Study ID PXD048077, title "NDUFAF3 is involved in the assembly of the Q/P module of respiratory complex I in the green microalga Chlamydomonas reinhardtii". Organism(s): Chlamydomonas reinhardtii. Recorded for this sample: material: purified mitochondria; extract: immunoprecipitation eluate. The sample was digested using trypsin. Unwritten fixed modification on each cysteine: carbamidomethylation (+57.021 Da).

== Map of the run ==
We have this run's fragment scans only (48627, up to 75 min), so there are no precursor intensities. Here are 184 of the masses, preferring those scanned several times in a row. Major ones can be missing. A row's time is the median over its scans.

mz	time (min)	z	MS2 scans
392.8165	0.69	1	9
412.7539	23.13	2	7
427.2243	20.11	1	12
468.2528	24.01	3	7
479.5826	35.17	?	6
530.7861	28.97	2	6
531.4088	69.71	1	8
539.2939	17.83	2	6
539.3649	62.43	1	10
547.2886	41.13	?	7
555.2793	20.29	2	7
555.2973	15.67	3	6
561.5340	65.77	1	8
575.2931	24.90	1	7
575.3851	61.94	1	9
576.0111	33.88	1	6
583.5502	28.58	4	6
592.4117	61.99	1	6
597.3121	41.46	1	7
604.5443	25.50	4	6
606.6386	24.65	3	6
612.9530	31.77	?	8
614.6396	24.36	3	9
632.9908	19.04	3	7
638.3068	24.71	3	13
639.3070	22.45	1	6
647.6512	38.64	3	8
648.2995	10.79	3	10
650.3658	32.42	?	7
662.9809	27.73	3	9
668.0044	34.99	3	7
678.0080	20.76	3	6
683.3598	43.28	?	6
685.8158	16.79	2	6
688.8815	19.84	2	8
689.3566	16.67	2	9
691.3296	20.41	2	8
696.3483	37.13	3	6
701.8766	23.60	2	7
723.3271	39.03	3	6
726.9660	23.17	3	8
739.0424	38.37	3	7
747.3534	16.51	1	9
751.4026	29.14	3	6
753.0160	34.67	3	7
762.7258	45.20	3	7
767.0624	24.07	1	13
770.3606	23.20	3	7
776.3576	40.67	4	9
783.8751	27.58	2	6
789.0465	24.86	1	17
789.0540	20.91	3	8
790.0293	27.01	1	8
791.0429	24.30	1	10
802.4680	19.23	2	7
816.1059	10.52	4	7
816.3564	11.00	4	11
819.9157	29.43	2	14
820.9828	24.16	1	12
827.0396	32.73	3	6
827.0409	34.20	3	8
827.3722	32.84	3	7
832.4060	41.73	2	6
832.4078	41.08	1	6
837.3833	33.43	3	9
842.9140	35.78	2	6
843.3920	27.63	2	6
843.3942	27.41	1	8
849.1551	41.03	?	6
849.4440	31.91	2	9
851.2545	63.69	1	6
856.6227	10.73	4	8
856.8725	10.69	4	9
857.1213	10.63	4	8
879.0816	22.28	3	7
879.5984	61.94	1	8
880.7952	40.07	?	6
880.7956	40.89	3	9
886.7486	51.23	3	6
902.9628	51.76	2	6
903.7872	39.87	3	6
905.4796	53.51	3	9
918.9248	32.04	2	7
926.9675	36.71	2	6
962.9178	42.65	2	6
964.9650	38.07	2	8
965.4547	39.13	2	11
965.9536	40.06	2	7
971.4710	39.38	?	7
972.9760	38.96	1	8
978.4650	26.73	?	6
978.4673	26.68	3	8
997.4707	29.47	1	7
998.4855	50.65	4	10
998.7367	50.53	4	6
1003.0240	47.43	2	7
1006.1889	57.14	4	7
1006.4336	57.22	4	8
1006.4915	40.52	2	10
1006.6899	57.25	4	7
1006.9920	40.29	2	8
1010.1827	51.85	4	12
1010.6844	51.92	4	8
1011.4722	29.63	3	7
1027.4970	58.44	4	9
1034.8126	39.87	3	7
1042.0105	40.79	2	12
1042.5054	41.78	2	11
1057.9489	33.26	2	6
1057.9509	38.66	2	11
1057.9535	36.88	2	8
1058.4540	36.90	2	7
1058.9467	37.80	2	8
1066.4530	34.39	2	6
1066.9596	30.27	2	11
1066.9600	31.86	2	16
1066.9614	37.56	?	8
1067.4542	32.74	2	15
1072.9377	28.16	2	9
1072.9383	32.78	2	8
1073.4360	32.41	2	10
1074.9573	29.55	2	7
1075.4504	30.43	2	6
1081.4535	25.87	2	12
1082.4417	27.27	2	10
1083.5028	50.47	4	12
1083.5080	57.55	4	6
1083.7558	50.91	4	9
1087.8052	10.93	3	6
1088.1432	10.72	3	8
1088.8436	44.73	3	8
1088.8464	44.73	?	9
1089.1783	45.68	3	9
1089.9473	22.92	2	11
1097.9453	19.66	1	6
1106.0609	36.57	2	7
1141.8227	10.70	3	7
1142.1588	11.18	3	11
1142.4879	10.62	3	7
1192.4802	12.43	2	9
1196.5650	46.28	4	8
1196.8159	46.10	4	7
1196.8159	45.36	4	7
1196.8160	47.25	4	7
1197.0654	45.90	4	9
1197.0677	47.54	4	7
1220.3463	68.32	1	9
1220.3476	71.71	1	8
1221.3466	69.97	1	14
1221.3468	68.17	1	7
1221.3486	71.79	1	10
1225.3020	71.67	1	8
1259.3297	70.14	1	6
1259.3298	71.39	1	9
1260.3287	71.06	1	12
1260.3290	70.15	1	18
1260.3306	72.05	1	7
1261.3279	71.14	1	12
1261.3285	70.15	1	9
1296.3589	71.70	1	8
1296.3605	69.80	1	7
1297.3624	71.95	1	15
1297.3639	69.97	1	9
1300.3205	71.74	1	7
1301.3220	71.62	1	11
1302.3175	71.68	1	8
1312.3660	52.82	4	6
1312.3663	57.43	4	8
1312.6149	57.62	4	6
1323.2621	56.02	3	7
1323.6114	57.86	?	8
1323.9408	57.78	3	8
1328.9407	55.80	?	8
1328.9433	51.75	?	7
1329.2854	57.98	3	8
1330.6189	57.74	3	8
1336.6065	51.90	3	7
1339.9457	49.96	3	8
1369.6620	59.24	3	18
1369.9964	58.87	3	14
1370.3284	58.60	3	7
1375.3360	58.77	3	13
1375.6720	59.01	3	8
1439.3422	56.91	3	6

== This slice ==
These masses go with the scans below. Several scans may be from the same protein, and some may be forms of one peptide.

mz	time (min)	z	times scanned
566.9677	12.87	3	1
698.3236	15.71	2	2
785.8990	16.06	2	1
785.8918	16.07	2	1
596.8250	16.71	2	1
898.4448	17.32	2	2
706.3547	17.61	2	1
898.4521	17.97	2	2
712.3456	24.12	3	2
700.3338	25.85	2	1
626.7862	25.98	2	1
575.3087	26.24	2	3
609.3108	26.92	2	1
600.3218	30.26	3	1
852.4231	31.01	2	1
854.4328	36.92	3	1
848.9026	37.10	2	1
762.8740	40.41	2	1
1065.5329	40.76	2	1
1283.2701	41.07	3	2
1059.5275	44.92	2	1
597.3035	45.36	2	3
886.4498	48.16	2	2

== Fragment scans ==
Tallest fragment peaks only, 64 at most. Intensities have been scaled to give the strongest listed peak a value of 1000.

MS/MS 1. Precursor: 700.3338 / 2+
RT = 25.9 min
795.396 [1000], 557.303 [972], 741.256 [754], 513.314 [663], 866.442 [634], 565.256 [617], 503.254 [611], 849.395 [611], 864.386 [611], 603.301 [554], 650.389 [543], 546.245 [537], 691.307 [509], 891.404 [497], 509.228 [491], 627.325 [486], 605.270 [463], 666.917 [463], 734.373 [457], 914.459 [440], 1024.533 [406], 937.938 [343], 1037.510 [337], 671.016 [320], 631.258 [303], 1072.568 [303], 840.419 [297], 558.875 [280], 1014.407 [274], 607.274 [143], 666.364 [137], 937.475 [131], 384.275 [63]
Suggested sequence: none found

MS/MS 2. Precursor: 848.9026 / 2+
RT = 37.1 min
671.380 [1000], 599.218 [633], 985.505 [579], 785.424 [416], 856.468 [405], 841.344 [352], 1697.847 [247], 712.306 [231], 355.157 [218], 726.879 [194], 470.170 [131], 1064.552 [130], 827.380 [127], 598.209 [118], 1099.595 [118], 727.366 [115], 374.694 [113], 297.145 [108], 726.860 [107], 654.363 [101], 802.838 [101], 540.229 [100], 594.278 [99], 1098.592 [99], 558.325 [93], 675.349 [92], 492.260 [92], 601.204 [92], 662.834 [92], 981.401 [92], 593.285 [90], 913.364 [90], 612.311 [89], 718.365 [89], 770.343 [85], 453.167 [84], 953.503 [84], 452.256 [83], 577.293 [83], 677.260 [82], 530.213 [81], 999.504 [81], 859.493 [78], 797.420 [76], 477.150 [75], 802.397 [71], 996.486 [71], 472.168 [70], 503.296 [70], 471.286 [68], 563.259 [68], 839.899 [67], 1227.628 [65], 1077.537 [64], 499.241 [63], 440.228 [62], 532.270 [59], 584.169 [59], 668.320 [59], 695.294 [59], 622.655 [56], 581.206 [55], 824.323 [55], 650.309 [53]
Suggested sequence: unidentified

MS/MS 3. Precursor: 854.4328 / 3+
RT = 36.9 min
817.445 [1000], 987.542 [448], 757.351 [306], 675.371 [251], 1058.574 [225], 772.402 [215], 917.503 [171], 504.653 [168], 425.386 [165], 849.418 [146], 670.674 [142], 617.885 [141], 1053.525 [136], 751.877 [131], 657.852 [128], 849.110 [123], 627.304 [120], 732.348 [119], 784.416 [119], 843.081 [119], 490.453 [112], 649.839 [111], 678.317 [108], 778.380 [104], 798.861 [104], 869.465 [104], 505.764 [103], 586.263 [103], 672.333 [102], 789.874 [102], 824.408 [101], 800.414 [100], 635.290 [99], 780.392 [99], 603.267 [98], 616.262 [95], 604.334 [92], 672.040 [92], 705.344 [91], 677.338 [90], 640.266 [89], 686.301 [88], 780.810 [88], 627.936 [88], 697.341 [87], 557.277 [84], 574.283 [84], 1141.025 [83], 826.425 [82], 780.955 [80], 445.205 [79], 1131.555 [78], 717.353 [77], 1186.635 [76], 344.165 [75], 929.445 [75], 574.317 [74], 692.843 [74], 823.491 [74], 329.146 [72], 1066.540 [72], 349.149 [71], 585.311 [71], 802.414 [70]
Suggested sequence: SNTAAASTAATAAASQQAAVAAADAASLK (confidence 90%)
Source protein: histidine kinase (CHLRE_02g074150v5, A0A2K3E007)
Annotation:
  329.146 AAAD internal
  445.205 b5
  585.311 y13-NH3^2
  603.267 b7
  604.334 y6
  657.852 y14^2
  675.371 y7
  686.301 b8-H2O
  757.351 b9-H2O
  772.402 y17^2
  800.414 y9-NH3
  817.445 y9
  929.445 b11-H2O
  987.542 y11
  1058.574 y12
  1186.635 y13

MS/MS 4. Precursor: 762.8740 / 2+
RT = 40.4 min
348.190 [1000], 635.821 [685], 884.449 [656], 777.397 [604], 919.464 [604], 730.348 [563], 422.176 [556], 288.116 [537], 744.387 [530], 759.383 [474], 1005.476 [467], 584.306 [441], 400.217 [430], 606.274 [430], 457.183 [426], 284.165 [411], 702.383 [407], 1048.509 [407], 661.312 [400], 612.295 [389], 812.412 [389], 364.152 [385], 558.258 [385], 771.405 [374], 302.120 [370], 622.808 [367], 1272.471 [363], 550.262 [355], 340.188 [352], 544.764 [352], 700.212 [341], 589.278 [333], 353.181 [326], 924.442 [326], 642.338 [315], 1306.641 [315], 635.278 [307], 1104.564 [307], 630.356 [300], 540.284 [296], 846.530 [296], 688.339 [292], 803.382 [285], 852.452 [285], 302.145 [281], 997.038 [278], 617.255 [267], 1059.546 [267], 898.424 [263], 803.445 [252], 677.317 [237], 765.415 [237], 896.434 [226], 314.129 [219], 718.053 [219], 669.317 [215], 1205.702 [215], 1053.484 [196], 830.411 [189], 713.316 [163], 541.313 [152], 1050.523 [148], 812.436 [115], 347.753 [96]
Suggested sequence: SFIEEAAKEVTTEA (confidence 99%)
Source protein: Uncharacterized protein (CHLRE_16g692751v5, A8JBH7)
Annotation:
  348.190 b3
  400.217 EAAK internal
  589.278 y11^2
  606.274 b5
  677.317 b6
  730.348 b7-H2O
  759.383 y7-H2O
  777.397 y7
  830.411 y8-H2O
  919.464 y9
  1005.476 b9
  1048.509 y10
  1104.564 b10
  1306.641 b12

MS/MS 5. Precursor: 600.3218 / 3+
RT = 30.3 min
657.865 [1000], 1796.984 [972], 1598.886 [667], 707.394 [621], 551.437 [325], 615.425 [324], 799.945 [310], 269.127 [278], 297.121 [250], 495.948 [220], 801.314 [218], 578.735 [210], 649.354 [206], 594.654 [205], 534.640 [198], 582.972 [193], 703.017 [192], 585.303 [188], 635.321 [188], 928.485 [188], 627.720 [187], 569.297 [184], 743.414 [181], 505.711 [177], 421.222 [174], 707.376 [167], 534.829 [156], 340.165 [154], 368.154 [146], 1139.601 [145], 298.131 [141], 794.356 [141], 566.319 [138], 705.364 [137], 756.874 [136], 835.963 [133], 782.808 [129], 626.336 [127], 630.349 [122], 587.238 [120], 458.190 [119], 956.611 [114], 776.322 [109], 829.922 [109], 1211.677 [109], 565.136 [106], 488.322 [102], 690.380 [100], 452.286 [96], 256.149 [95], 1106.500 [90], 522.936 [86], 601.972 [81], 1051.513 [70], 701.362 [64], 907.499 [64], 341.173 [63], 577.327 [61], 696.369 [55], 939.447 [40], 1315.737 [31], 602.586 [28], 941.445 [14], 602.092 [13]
Suggested sequence: EAGGAVNDEEVIKVIQK (confidence 90%)
Source protein: GatB/YqeY domain-containing protein (CHLRE_02g116250v5, A0A2K3E3B5)
Annotation:
  297.121 b4-H2O
  368.154 b5-H2O
  458.190 VNDE internal
  534.829 y9-NH3^2
  594.654 prec-NH3^3
  615.425 y5
  649.354 y11-NH3^2
  657.865 y11^2
  707.394 y12^2
  799.945 y15^2
  956.611 y8
  1598.886 y15

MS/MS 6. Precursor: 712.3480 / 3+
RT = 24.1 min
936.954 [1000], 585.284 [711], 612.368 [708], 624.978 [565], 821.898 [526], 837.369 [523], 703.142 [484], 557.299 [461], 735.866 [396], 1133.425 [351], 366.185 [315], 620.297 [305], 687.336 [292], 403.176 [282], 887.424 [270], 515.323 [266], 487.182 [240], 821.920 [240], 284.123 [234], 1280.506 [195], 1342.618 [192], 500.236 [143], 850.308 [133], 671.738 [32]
Suggested sequence: VYTEATPMEEDEKPPLTGK (confidence 90%)
Source protein: Starch synthase, chloroplastic/amyloplastic (CHLRE_17g721500v5, A0A2K3CQC6)
Annotation:
  515.323 y5
  557.299 y10^2
  612.368 y6
  687.336 y12^2
  735.866 y13^2
  821.898 y15^2
  936.954 y17^2

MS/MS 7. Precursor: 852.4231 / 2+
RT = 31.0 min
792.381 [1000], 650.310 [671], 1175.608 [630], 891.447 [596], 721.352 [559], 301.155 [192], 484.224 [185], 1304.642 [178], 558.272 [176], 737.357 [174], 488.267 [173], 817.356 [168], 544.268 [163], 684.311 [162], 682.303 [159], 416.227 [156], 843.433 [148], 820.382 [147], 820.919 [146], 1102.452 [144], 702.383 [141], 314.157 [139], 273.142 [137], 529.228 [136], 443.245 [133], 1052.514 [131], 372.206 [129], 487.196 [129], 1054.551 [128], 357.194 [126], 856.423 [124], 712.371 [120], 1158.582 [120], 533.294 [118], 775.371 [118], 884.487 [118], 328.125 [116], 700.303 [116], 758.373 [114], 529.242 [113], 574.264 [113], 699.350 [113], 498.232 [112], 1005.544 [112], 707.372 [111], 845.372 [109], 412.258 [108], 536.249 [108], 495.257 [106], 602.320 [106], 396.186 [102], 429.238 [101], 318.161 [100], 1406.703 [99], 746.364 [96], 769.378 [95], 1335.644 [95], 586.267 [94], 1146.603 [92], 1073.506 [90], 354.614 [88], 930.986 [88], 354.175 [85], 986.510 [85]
Suggested sequence: VGGWEGGGIVAASEATSR (confidence 90%)
Source protein: histidine kinase (CHLRE_02g074150v5, A0A2K3E007)
Annotation:
  416.227 y4-H2O
  529.242 b5
  558.272 a6
  586.267 b6
  650.310 y6
  682.303 b8-H2O
  700.303 b8
  721.352 y7
  737.357 y15-NH3^2
  775.371 y8-NH3
  792.381 y8
  891.447 y9
  986.510 y10-H2O
  1054.551 b12
  1158.582 y13-NH3
  1175.608 y13
  1304.642 y14

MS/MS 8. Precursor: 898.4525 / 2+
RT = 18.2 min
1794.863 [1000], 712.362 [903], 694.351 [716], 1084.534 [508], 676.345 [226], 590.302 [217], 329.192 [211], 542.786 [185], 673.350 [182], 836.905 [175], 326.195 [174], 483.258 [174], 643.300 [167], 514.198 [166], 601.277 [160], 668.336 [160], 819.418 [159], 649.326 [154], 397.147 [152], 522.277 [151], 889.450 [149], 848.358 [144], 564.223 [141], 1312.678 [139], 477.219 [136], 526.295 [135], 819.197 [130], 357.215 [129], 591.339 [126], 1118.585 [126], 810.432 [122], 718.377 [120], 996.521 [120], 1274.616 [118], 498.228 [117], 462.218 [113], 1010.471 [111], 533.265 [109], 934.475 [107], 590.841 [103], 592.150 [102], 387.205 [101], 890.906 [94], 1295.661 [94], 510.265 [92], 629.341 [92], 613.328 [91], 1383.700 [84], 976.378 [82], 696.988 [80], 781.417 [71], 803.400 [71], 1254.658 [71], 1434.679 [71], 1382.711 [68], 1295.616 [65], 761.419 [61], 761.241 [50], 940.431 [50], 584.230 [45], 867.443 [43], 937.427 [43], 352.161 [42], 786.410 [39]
Suggested sequence: GTAPSAGGLPPSSSGATAGPR (confidence 90%)
Source protein: histidine kinase (CHLRE_02g074150v5, A0A2K3E007)
Annotation:
  329.192 y3
  483.258 y5-H2O
  590.302 y13-H2O^2
  629.341 y7
  694.351 b9-H2O
  712.362 b9
  803.400 y9
  819.418 y19^2
  889.450 prec-H2O^2
  1084.534 y12
  1254.658 y14
  1295.616 b16
  1382.711 y16

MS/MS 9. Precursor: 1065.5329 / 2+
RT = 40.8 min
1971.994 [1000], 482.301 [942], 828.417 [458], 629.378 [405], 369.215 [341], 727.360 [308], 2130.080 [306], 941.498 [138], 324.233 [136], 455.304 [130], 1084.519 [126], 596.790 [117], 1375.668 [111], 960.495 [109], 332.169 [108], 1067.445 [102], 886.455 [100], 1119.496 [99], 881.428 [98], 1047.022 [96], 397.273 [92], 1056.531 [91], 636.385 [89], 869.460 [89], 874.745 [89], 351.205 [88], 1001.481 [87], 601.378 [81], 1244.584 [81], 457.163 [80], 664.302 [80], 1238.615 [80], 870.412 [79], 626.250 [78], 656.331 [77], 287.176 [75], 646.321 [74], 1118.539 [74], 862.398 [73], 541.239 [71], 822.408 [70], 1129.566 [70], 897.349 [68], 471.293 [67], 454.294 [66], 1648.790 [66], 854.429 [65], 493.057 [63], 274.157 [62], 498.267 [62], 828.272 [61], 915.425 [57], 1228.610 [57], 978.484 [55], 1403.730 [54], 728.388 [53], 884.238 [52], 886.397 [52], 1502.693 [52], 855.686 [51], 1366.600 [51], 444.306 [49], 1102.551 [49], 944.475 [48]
Suggested sequence: ASPLLFQEDTSLTAGTSYTK (confidence 99%)
Source protein: Ferroxidase-like protein (FOX1, Q8LL91)
Annotation:
  351.205 b4-H2O
  369.215 b4
  482.301 b5
  601.378 a6
  629.378 b6
  656.331 y6
  727.360 y7
  828.417 y8
  881.428 y16^2
  886.455 b8
  941.498 y9
  1001.481 b9
  1056.531 prec-H2O^2
  1084.519 b10-H2O
  1102.551 b10
  1129.566 y11
  1244.584 y12
  1403.730 b13
  1648.790 y15
  1971.994 y18
  2130.080 prec

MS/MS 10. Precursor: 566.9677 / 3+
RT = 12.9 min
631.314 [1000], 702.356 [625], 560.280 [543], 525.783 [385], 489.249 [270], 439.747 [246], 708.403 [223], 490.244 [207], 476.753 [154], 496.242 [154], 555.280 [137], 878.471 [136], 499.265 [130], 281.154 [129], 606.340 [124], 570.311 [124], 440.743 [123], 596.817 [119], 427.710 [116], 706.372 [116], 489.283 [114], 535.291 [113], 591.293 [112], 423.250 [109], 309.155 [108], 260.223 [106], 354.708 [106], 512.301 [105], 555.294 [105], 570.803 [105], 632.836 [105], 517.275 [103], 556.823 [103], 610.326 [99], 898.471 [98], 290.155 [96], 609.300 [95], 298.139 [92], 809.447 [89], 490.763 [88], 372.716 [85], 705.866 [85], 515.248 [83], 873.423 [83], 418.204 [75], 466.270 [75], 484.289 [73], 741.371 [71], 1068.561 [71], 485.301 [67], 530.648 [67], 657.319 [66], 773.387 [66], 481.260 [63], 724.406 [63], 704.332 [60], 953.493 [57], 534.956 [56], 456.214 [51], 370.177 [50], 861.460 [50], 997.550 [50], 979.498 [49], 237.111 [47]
Suggested sequence: KASPVPGATSTAAAAQDR (confidence 90%)
Source protein: AMP deaminase (CHLRE_12g531700v5, A0A2K3D4U9)
Annotation:
  354.708 b8^2
  418.204 y3
  439.747 b10-H2O^2
  466.270 b5-NH3
  489.249 y4
  490.763 b11-NH3^2
  496.242 y10^2
  499.265 b11^2
  515.248 PGATST internal
  525.783 b12-H2O^2
  560.280 y5
  570.311 b13^2
  596.817 b14-H2O^2
  631.314 y6
  632.836 b15-NH3^2
  702.356 y7
  708.403 b8
  741.371 y16-H2O^2
  809.447 b9
  873.423 y9-NH3
  878.471 b10-H2O
  997.550 b11
  1068.561 b12

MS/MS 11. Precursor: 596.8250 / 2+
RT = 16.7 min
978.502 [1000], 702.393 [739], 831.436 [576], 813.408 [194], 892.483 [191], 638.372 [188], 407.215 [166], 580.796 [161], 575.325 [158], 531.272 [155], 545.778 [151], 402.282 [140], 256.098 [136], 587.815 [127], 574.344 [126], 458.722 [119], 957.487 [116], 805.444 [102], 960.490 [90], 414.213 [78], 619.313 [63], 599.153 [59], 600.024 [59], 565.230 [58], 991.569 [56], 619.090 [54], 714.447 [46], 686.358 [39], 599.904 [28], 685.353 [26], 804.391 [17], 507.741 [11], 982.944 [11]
Suggested sequence: LTFEQGDKVR (confidence 99%)
Source protein: Ferroxidase-like protein (FOX1, Q8LL91)
Annotation:
  402.282 y3
  407.215 y7-H2O^2
  531.272 y9-H2O^2
  587.815 prec-H2O^2
  619.313 b5
  702.393 y6
  831.436 y7
  960.490 y8-H2O
  978.502 y8

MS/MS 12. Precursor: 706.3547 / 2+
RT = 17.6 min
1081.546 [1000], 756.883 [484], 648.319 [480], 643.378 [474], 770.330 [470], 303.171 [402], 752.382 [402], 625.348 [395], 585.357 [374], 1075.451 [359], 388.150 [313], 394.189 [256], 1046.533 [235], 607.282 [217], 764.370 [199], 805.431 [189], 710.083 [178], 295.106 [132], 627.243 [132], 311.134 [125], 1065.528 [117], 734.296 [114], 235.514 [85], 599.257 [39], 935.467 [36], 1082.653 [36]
Suggested sequence: SSGVEFYGPNRAK (confidence 90%)
Source protein: Chlorophyll a-b binding protein of LHCII type I, chloroplastic (cabII-1, P14273)
Annotation:
  585.357 y5
  607.282 b6
  625.348 y6-NH3
  770.330 b7
  805.431 y7
  935.467 y8-NH3
  1081.546 y9

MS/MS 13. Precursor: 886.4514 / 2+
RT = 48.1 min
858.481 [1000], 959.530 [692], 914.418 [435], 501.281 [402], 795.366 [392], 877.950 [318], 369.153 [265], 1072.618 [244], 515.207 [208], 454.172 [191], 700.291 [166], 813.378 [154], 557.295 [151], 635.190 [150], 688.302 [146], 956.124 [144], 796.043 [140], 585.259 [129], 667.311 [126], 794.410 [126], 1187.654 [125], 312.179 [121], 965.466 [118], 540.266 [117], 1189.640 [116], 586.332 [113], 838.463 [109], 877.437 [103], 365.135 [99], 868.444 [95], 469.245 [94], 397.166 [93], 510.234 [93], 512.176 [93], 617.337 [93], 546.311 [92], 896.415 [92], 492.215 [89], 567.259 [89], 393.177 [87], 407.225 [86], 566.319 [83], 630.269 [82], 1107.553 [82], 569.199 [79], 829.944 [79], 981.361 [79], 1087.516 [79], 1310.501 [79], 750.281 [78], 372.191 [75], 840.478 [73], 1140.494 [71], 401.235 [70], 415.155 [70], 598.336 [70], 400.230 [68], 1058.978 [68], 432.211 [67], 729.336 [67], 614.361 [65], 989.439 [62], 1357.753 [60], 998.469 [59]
Suggested sequence: GGAN(deam)GGGLDLTPFLTGPAR (confidence 85%) or other (confidence 15%)
Source protein: histidine kinase (CHLRE_02g074150v5, A0A2K3E007)
Annotation:
  400.230 y4
  415.155 b6
  454.172 b7-H2O
  501.281 y5
  567.259 b8-H2O
  585.259 b8
  614.361 y6
  700.291 b9
  795.366 b10-H2O
  813.378 b10
  840.478 y8-H2O
  858.481 y8
  877.437 prec-H2O^2
  877.950 prec-NH3^2
  896.415 b11-H2O
  914.418 b11
  959.530 y9
  1072.618 y10
  1187.654 y11
  1357.753 y13

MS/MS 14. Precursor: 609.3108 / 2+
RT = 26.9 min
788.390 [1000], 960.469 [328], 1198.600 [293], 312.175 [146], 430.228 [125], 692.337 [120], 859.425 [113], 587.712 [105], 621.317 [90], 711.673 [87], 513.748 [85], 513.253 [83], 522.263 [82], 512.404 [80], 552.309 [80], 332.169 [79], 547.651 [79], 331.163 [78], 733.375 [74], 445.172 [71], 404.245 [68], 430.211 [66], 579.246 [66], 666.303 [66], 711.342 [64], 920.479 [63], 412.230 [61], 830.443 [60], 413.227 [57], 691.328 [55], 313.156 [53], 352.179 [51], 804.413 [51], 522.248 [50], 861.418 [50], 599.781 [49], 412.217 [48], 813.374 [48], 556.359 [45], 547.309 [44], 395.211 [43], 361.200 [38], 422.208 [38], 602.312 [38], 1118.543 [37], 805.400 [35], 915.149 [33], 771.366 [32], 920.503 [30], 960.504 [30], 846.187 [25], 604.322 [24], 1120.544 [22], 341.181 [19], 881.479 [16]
Suggested sequence: VGTTAPAMGAWR (confidence 99%)
Source protein: Starch synthase, chloroplastic/amyloplastic (CHLRE_17g721500v5, A0A2K3CQC6)
Annotation:
  331.163 GTTA internal
  341.181 b4-H2O
  361.200 y2
  412.217 b5-H2O
  430.211 y8^2
  430.228 b5
  522.263 y10-H2O^2
  691.328 y6
  711.342 b8-H2O
  771.366 y7-NH3
  788.390 y7
  859.425 y8
  960.469 y9
  1118.543 y11

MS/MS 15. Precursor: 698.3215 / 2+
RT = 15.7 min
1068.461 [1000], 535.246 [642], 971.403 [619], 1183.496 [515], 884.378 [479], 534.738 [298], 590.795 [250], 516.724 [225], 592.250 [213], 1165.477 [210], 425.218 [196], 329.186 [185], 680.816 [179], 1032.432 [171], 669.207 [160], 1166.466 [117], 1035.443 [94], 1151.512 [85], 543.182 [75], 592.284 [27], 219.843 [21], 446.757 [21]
Suggested sequence: VLDPSTNDEYSR (confidence 90%)
Source protein: AMP deaminase (CHLRE_12g531700v5, A0A2K3D4U9)
Annotation:
  425.218 y3
  534.738 y9^2
  592.250 y10^2
  884.378 y7
  971.403 y8
  1068.461 y9
  1165.477 y10-H2O
  1166.466 y10-NH3
  1183.496 y10

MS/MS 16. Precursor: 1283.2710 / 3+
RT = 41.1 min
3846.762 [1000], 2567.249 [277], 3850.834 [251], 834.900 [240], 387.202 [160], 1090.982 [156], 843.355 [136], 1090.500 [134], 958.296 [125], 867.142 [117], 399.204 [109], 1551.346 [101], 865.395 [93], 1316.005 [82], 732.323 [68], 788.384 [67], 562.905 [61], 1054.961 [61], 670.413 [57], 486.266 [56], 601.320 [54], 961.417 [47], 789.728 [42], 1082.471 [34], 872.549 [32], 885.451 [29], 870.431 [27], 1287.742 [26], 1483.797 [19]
Suggested sequence: ANEGTLYEDGTSGADKADDVVAPGTTYTYVWNVPDR (confidence 60%) or other (confidence 40%)
Source protein: Ferroxidase-like protein (FOX1, Q8LL91), if the peptide is right
Annotation:
  387.202 y3
  486.266 y4
  732.323 b7-NH3
  834.900 y14^2
  870.431 y15^2
  885.451 y7
  1054.961 b21^2
  1090.500 b22^2

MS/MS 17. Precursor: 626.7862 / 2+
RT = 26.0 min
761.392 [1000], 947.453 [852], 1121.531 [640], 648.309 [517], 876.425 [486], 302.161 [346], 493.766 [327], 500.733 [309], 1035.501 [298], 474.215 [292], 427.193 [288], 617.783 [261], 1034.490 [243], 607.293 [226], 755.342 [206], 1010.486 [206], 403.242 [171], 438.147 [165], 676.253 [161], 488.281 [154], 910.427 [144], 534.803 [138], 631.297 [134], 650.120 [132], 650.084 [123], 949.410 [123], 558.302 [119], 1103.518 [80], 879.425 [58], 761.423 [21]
Suggested sequence: MSSADLCEIAR (confidence 99%)
Source protein: AMP deaminase (CHLRE_12g531700v5, A0A2K3D4U9)
Annotation:
  488.281 y4
  617.783 prec-H2O^2
  631.297 y5-NH3
  648.309 y5
  761.392 y6
  876.425 y7
  947.453 y8
  1034.490 y9
  1035.501 y9 M+1
  1103.518 y10-H2O
  1121.531 y10

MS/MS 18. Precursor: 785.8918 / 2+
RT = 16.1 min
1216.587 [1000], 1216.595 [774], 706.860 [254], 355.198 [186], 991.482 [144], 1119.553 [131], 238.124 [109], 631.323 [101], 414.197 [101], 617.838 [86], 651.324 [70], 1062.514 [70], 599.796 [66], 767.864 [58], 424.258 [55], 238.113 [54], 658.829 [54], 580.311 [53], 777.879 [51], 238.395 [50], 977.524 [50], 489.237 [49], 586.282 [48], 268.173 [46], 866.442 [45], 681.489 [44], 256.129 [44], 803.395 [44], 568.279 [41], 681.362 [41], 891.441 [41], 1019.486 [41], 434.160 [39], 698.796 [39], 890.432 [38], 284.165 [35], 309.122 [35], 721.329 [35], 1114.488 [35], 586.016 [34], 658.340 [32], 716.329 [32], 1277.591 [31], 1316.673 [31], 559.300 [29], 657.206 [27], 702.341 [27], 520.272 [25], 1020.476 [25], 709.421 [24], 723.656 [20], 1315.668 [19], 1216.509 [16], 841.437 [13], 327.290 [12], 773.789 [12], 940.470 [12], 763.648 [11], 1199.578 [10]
Compared with scan 10, the neutral mass is about 128.11 Da lighter. Recurring here: that scan's y4, y6 and y7. Moved by the same mass: scan 10's b12 to 940.470 (b11 here).
Suggested sequence: ASPVPGATSTAAAAQDR (confidence 99%)
Source protein: AMP deaminase (CHLRE_12g531700v5, A0A2K3D4U9)
Annotation:
  256.129 b3
  355.198 b4
  414.197 PGATS internal
  489.237 y4
  580.311 b7
  599.796 y13-H2O^2
  631.323 y6
  658.340 y14^2
  681.362 b8
  702.341 y7
  706.860 y15^2
  803.395 y8
  890.432 y9
  891.441 y9 M+1
  940.470 b11
  991.482 y10
  1062.514 y11
  1119.553 y12
  1199.578 y13-NH3
  1216.595 y13
  1315.668 y14

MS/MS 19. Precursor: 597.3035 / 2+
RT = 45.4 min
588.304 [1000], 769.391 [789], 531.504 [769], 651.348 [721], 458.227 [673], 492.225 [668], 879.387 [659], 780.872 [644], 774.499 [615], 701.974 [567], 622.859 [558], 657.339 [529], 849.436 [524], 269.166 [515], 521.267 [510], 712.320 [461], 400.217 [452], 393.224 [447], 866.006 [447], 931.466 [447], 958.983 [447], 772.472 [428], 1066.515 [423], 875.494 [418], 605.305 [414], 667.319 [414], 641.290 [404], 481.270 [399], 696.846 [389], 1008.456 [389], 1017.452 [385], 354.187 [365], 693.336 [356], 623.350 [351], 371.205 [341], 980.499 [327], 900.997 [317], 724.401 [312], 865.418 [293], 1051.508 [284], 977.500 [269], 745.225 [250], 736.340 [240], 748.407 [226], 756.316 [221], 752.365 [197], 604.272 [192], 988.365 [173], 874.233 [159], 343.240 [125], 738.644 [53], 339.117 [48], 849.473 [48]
Suggested sequence: none found

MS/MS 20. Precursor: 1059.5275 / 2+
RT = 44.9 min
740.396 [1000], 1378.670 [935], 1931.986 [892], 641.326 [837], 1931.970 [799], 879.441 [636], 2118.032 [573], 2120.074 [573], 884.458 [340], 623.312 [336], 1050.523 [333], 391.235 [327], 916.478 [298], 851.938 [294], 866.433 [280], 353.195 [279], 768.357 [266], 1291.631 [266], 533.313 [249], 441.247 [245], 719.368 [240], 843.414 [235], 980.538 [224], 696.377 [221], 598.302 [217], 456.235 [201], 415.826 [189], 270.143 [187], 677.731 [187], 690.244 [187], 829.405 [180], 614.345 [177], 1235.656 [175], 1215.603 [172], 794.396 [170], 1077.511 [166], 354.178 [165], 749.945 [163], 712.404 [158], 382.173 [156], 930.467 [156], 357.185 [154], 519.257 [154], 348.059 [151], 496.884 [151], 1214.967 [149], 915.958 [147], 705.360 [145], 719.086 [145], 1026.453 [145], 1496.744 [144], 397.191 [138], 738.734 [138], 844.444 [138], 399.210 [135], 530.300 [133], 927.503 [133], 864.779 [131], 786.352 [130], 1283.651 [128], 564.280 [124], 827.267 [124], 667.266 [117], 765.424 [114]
Suggested sequence: SVTAGPQVSGPMSLSDAAALMK (confidence 90%)
Source protein: histidine kinase (CHLRE_02g074150v5, A0A2K3E007)
Annotation:
  270.143 b3-H2O
  354.178 AGPQ internal
  391.235 y3
  533.313 y5
  623.312 b7-H2O
  641.326 b7
  712.404 a8
  719.368 y7
  740.396 b8
  794.396 y16-H2O^2
  843.414 y17-NH3^2
  851.938 y17^2
  866.433 b10-H2O
  884.458 b10
  915.958 y19^2
  1050.523 prec-H2O^2
  1291.631 y13
  1378.670 y14
  1931.970 y20

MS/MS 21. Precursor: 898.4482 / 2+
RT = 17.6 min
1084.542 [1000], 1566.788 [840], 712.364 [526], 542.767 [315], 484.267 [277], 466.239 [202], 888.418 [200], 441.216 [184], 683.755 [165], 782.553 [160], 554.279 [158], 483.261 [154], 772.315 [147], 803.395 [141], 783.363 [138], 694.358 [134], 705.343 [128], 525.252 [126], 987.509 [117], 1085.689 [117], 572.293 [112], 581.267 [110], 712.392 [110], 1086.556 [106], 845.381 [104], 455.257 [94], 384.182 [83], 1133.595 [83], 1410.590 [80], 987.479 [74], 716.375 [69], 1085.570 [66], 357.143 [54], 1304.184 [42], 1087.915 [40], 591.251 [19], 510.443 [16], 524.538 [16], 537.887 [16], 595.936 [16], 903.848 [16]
The same precursor as scan 8. Shared peaks include that scan's b9, y9 and y12.
Suggested sequence: GTAPSAGGLPPSSSGATAGPR (confidence 90%)
Source protein: histidine kinase (CHLRE_02g074150v5, A0A2K3E007)
Annotation:
  483.261 y5-H2O
  542.767 y12^2
  581.267 b8-H2O
  694.358 b9-H2O
  712.364 b9
  716.375 y8
  803.395 y9
  987.479 y11
  1084.542 y12
  1566.788 y18

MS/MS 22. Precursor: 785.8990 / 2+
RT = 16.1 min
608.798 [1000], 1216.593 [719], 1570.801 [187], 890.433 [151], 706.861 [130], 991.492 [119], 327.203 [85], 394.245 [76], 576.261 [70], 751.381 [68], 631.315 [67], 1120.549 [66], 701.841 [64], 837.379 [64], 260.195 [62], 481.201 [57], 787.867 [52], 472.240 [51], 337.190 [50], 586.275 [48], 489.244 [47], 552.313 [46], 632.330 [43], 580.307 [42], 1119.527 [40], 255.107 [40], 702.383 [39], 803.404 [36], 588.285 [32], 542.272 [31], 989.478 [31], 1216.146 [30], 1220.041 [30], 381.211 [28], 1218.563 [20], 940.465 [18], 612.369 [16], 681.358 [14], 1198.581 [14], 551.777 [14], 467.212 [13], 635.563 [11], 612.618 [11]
Same precursor as scan 18 and at about the same time. Recurring here: that scan's b11, y4, y6, y8, y9, y10, y13 and y15^2.
Suggested sequence: ASPVPGATSTAAAAQDR (confidence 99%)
Source protein: AMP deaminase (CHLRE_12g531700v5, A0A2K3D4U9)
Annotation:
  337.190 b4-H2O
  381.211 SPVP internal
  489.244 y4
  542.272 y5-H2O
  552.313 a7
  580.307 b7
  608.798 y13^2
  631.315 y6
  681.358 b8
  706.861 y15^2
  803.404 y8
  890.433 y9
  940.465 b11
  991.492 y10
  1119.527 y12
  1198.581 y13-H2O
  1216.593 y13

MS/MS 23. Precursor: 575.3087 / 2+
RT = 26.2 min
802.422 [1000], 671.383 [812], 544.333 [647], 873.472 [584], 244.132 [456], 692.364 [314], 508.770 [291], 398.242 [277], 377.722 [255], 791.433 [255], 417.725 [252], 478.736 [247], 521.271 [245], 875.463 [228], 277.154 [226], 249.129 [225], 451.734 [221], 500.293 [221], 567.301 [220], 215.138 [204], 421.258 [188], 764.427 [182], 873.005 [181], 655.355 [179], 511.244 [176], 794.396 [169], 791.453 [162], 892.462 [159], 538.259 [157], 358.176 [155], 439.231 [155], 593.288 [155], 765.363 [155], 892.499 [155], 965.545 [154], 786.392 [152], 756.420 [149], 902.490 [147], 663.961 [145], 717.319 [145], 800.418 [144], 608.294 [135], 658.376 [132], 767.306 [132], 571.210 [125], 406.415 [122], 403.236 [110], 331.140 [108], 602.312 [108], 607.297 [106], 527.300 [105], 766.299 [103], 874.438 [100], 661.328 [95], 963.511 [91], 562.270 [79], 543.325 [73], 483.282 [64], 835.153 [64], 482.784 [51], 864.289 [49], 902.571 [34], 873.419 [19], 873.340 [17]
Suggested sequence: YLAMQPGITR (confidence 99%)
Source protein: Ferroxidase-like protein (FOX1, Q8LL91)
Annotation:
  277.154 b2
  543.325 y5
  607.297 b5
  671.383 y6
  802.422 y7
  874.438 b8

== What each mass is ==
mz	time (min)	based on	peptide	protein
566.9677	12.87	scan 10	KASPVPGATSTAAAAQDR	AMP deaminase (A0A2K3D4U9)
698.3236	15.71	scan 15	VLDPSTNDEYSR	AMP deaminase (A0A2K3D4U9)
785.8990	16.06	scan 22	ASPVPGATSTAAAAQDR	AMP deaminase (A0A2K3D4U9)
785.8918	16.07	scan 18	ASPVPGATSTAAAAQDR	AMP deaminase (A0A2K3D4U9)
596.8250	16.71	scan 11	LTFEQGDKVR	FOX1
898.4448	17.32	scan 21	GTAPSAGGLPPSSSGATAGPR	histidine kinase (A0A2K3E007)
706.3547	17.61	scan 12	SSGVEFYGPNRAK	cabII-1
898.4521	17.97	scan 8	GTAPSAGGLPPSSSGATAGPR	histidine kinase (A0A2K3E007)
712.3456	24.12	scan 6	VYTEATPMEEDEKPPLTGK	Starch synthase, chloroplastic/amyloplastic (A0A2K3CQC6)
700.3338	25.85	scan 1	unknown	-
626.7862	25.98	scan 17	MSSADLCEIAR	AMP deaminase (A0A2K3D4U9)
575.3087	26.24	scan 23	YLAMQPGITR	FOX1
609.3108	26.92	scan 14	VGTTAPAMGAWR	Starch synthase, chloroplastic/amyloplastic (A0A2K3CQC6)
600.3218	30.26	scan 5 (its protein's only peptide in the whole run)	EAGGAVNDEEVIKVIQK	GatB/YqeY domain-containing protein (A0A2K3E3B5) (rests on one peptide)
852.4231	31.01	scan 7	VGGWEGGGIVAASEATSR	histidine kinase (A0A2K3E007)
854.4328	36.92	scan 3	SNTAAASTAATAAASQQAAVAAADAASLK	histidine kinase (A0A2K3E007)
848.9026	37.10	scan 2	unknown	-
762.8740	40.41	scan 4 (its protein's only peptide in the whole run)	SFIEEAAKEVTTEA	Uncharacterized protein (A8JBH7) (rests on one peptide)
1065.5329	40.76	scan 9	ASPLLFQEDTSLTAGTSYTK	FOX1
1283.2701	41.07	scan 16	ANEGTLYEDGTSGADKADDVVAPGTTYTYVWNVPDR (uncertain)	FOX1, if the peptide is right
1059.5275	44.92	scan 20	SVTAGPQVSGPMSLSDAAALMK	histidine kinase (A0A2K3E007)
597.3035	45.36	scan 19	unknown	-
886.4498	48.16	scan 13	GGAN(deam)GGGLDLTPFLTGPAR	histidine kinase (A0A2K3E007)

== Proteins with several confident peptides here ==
- Scans 3, 7, 8, 13, 20 and 21: 5 peptides of histidine kinase (CHLRE_02g074150v5, A0A2K3E007). These scans cover residues 584-604, 743-764, 928-946, 1144-1161 and 1272-1300 of its 1501 residues.
- Scans 6 and 14: 2 peptides of Starch synthase, chloroplastic/amyloplastic (CHLRE_17g721500v5, A0A2K3CQC6). These scans cover residues 281-299 and 636-647 of its 726 residues.
- Scans 9, 11 and 23: 3 peptides of Ferroxidase-like protein (FOX1, Q8LL91). These scans cover residues 123-132, 295-314 and 708-717 of its 1142 residues. Scan 16 may belong here too.
- Scans 10, 15, 17, 18 and 22: 4 peptides of AMP deaminase (CHLRE_12g531700v5, A0A2K3D4U9). These scans cover residues 215-232, 267-278 and 811-821 of its 897 residues.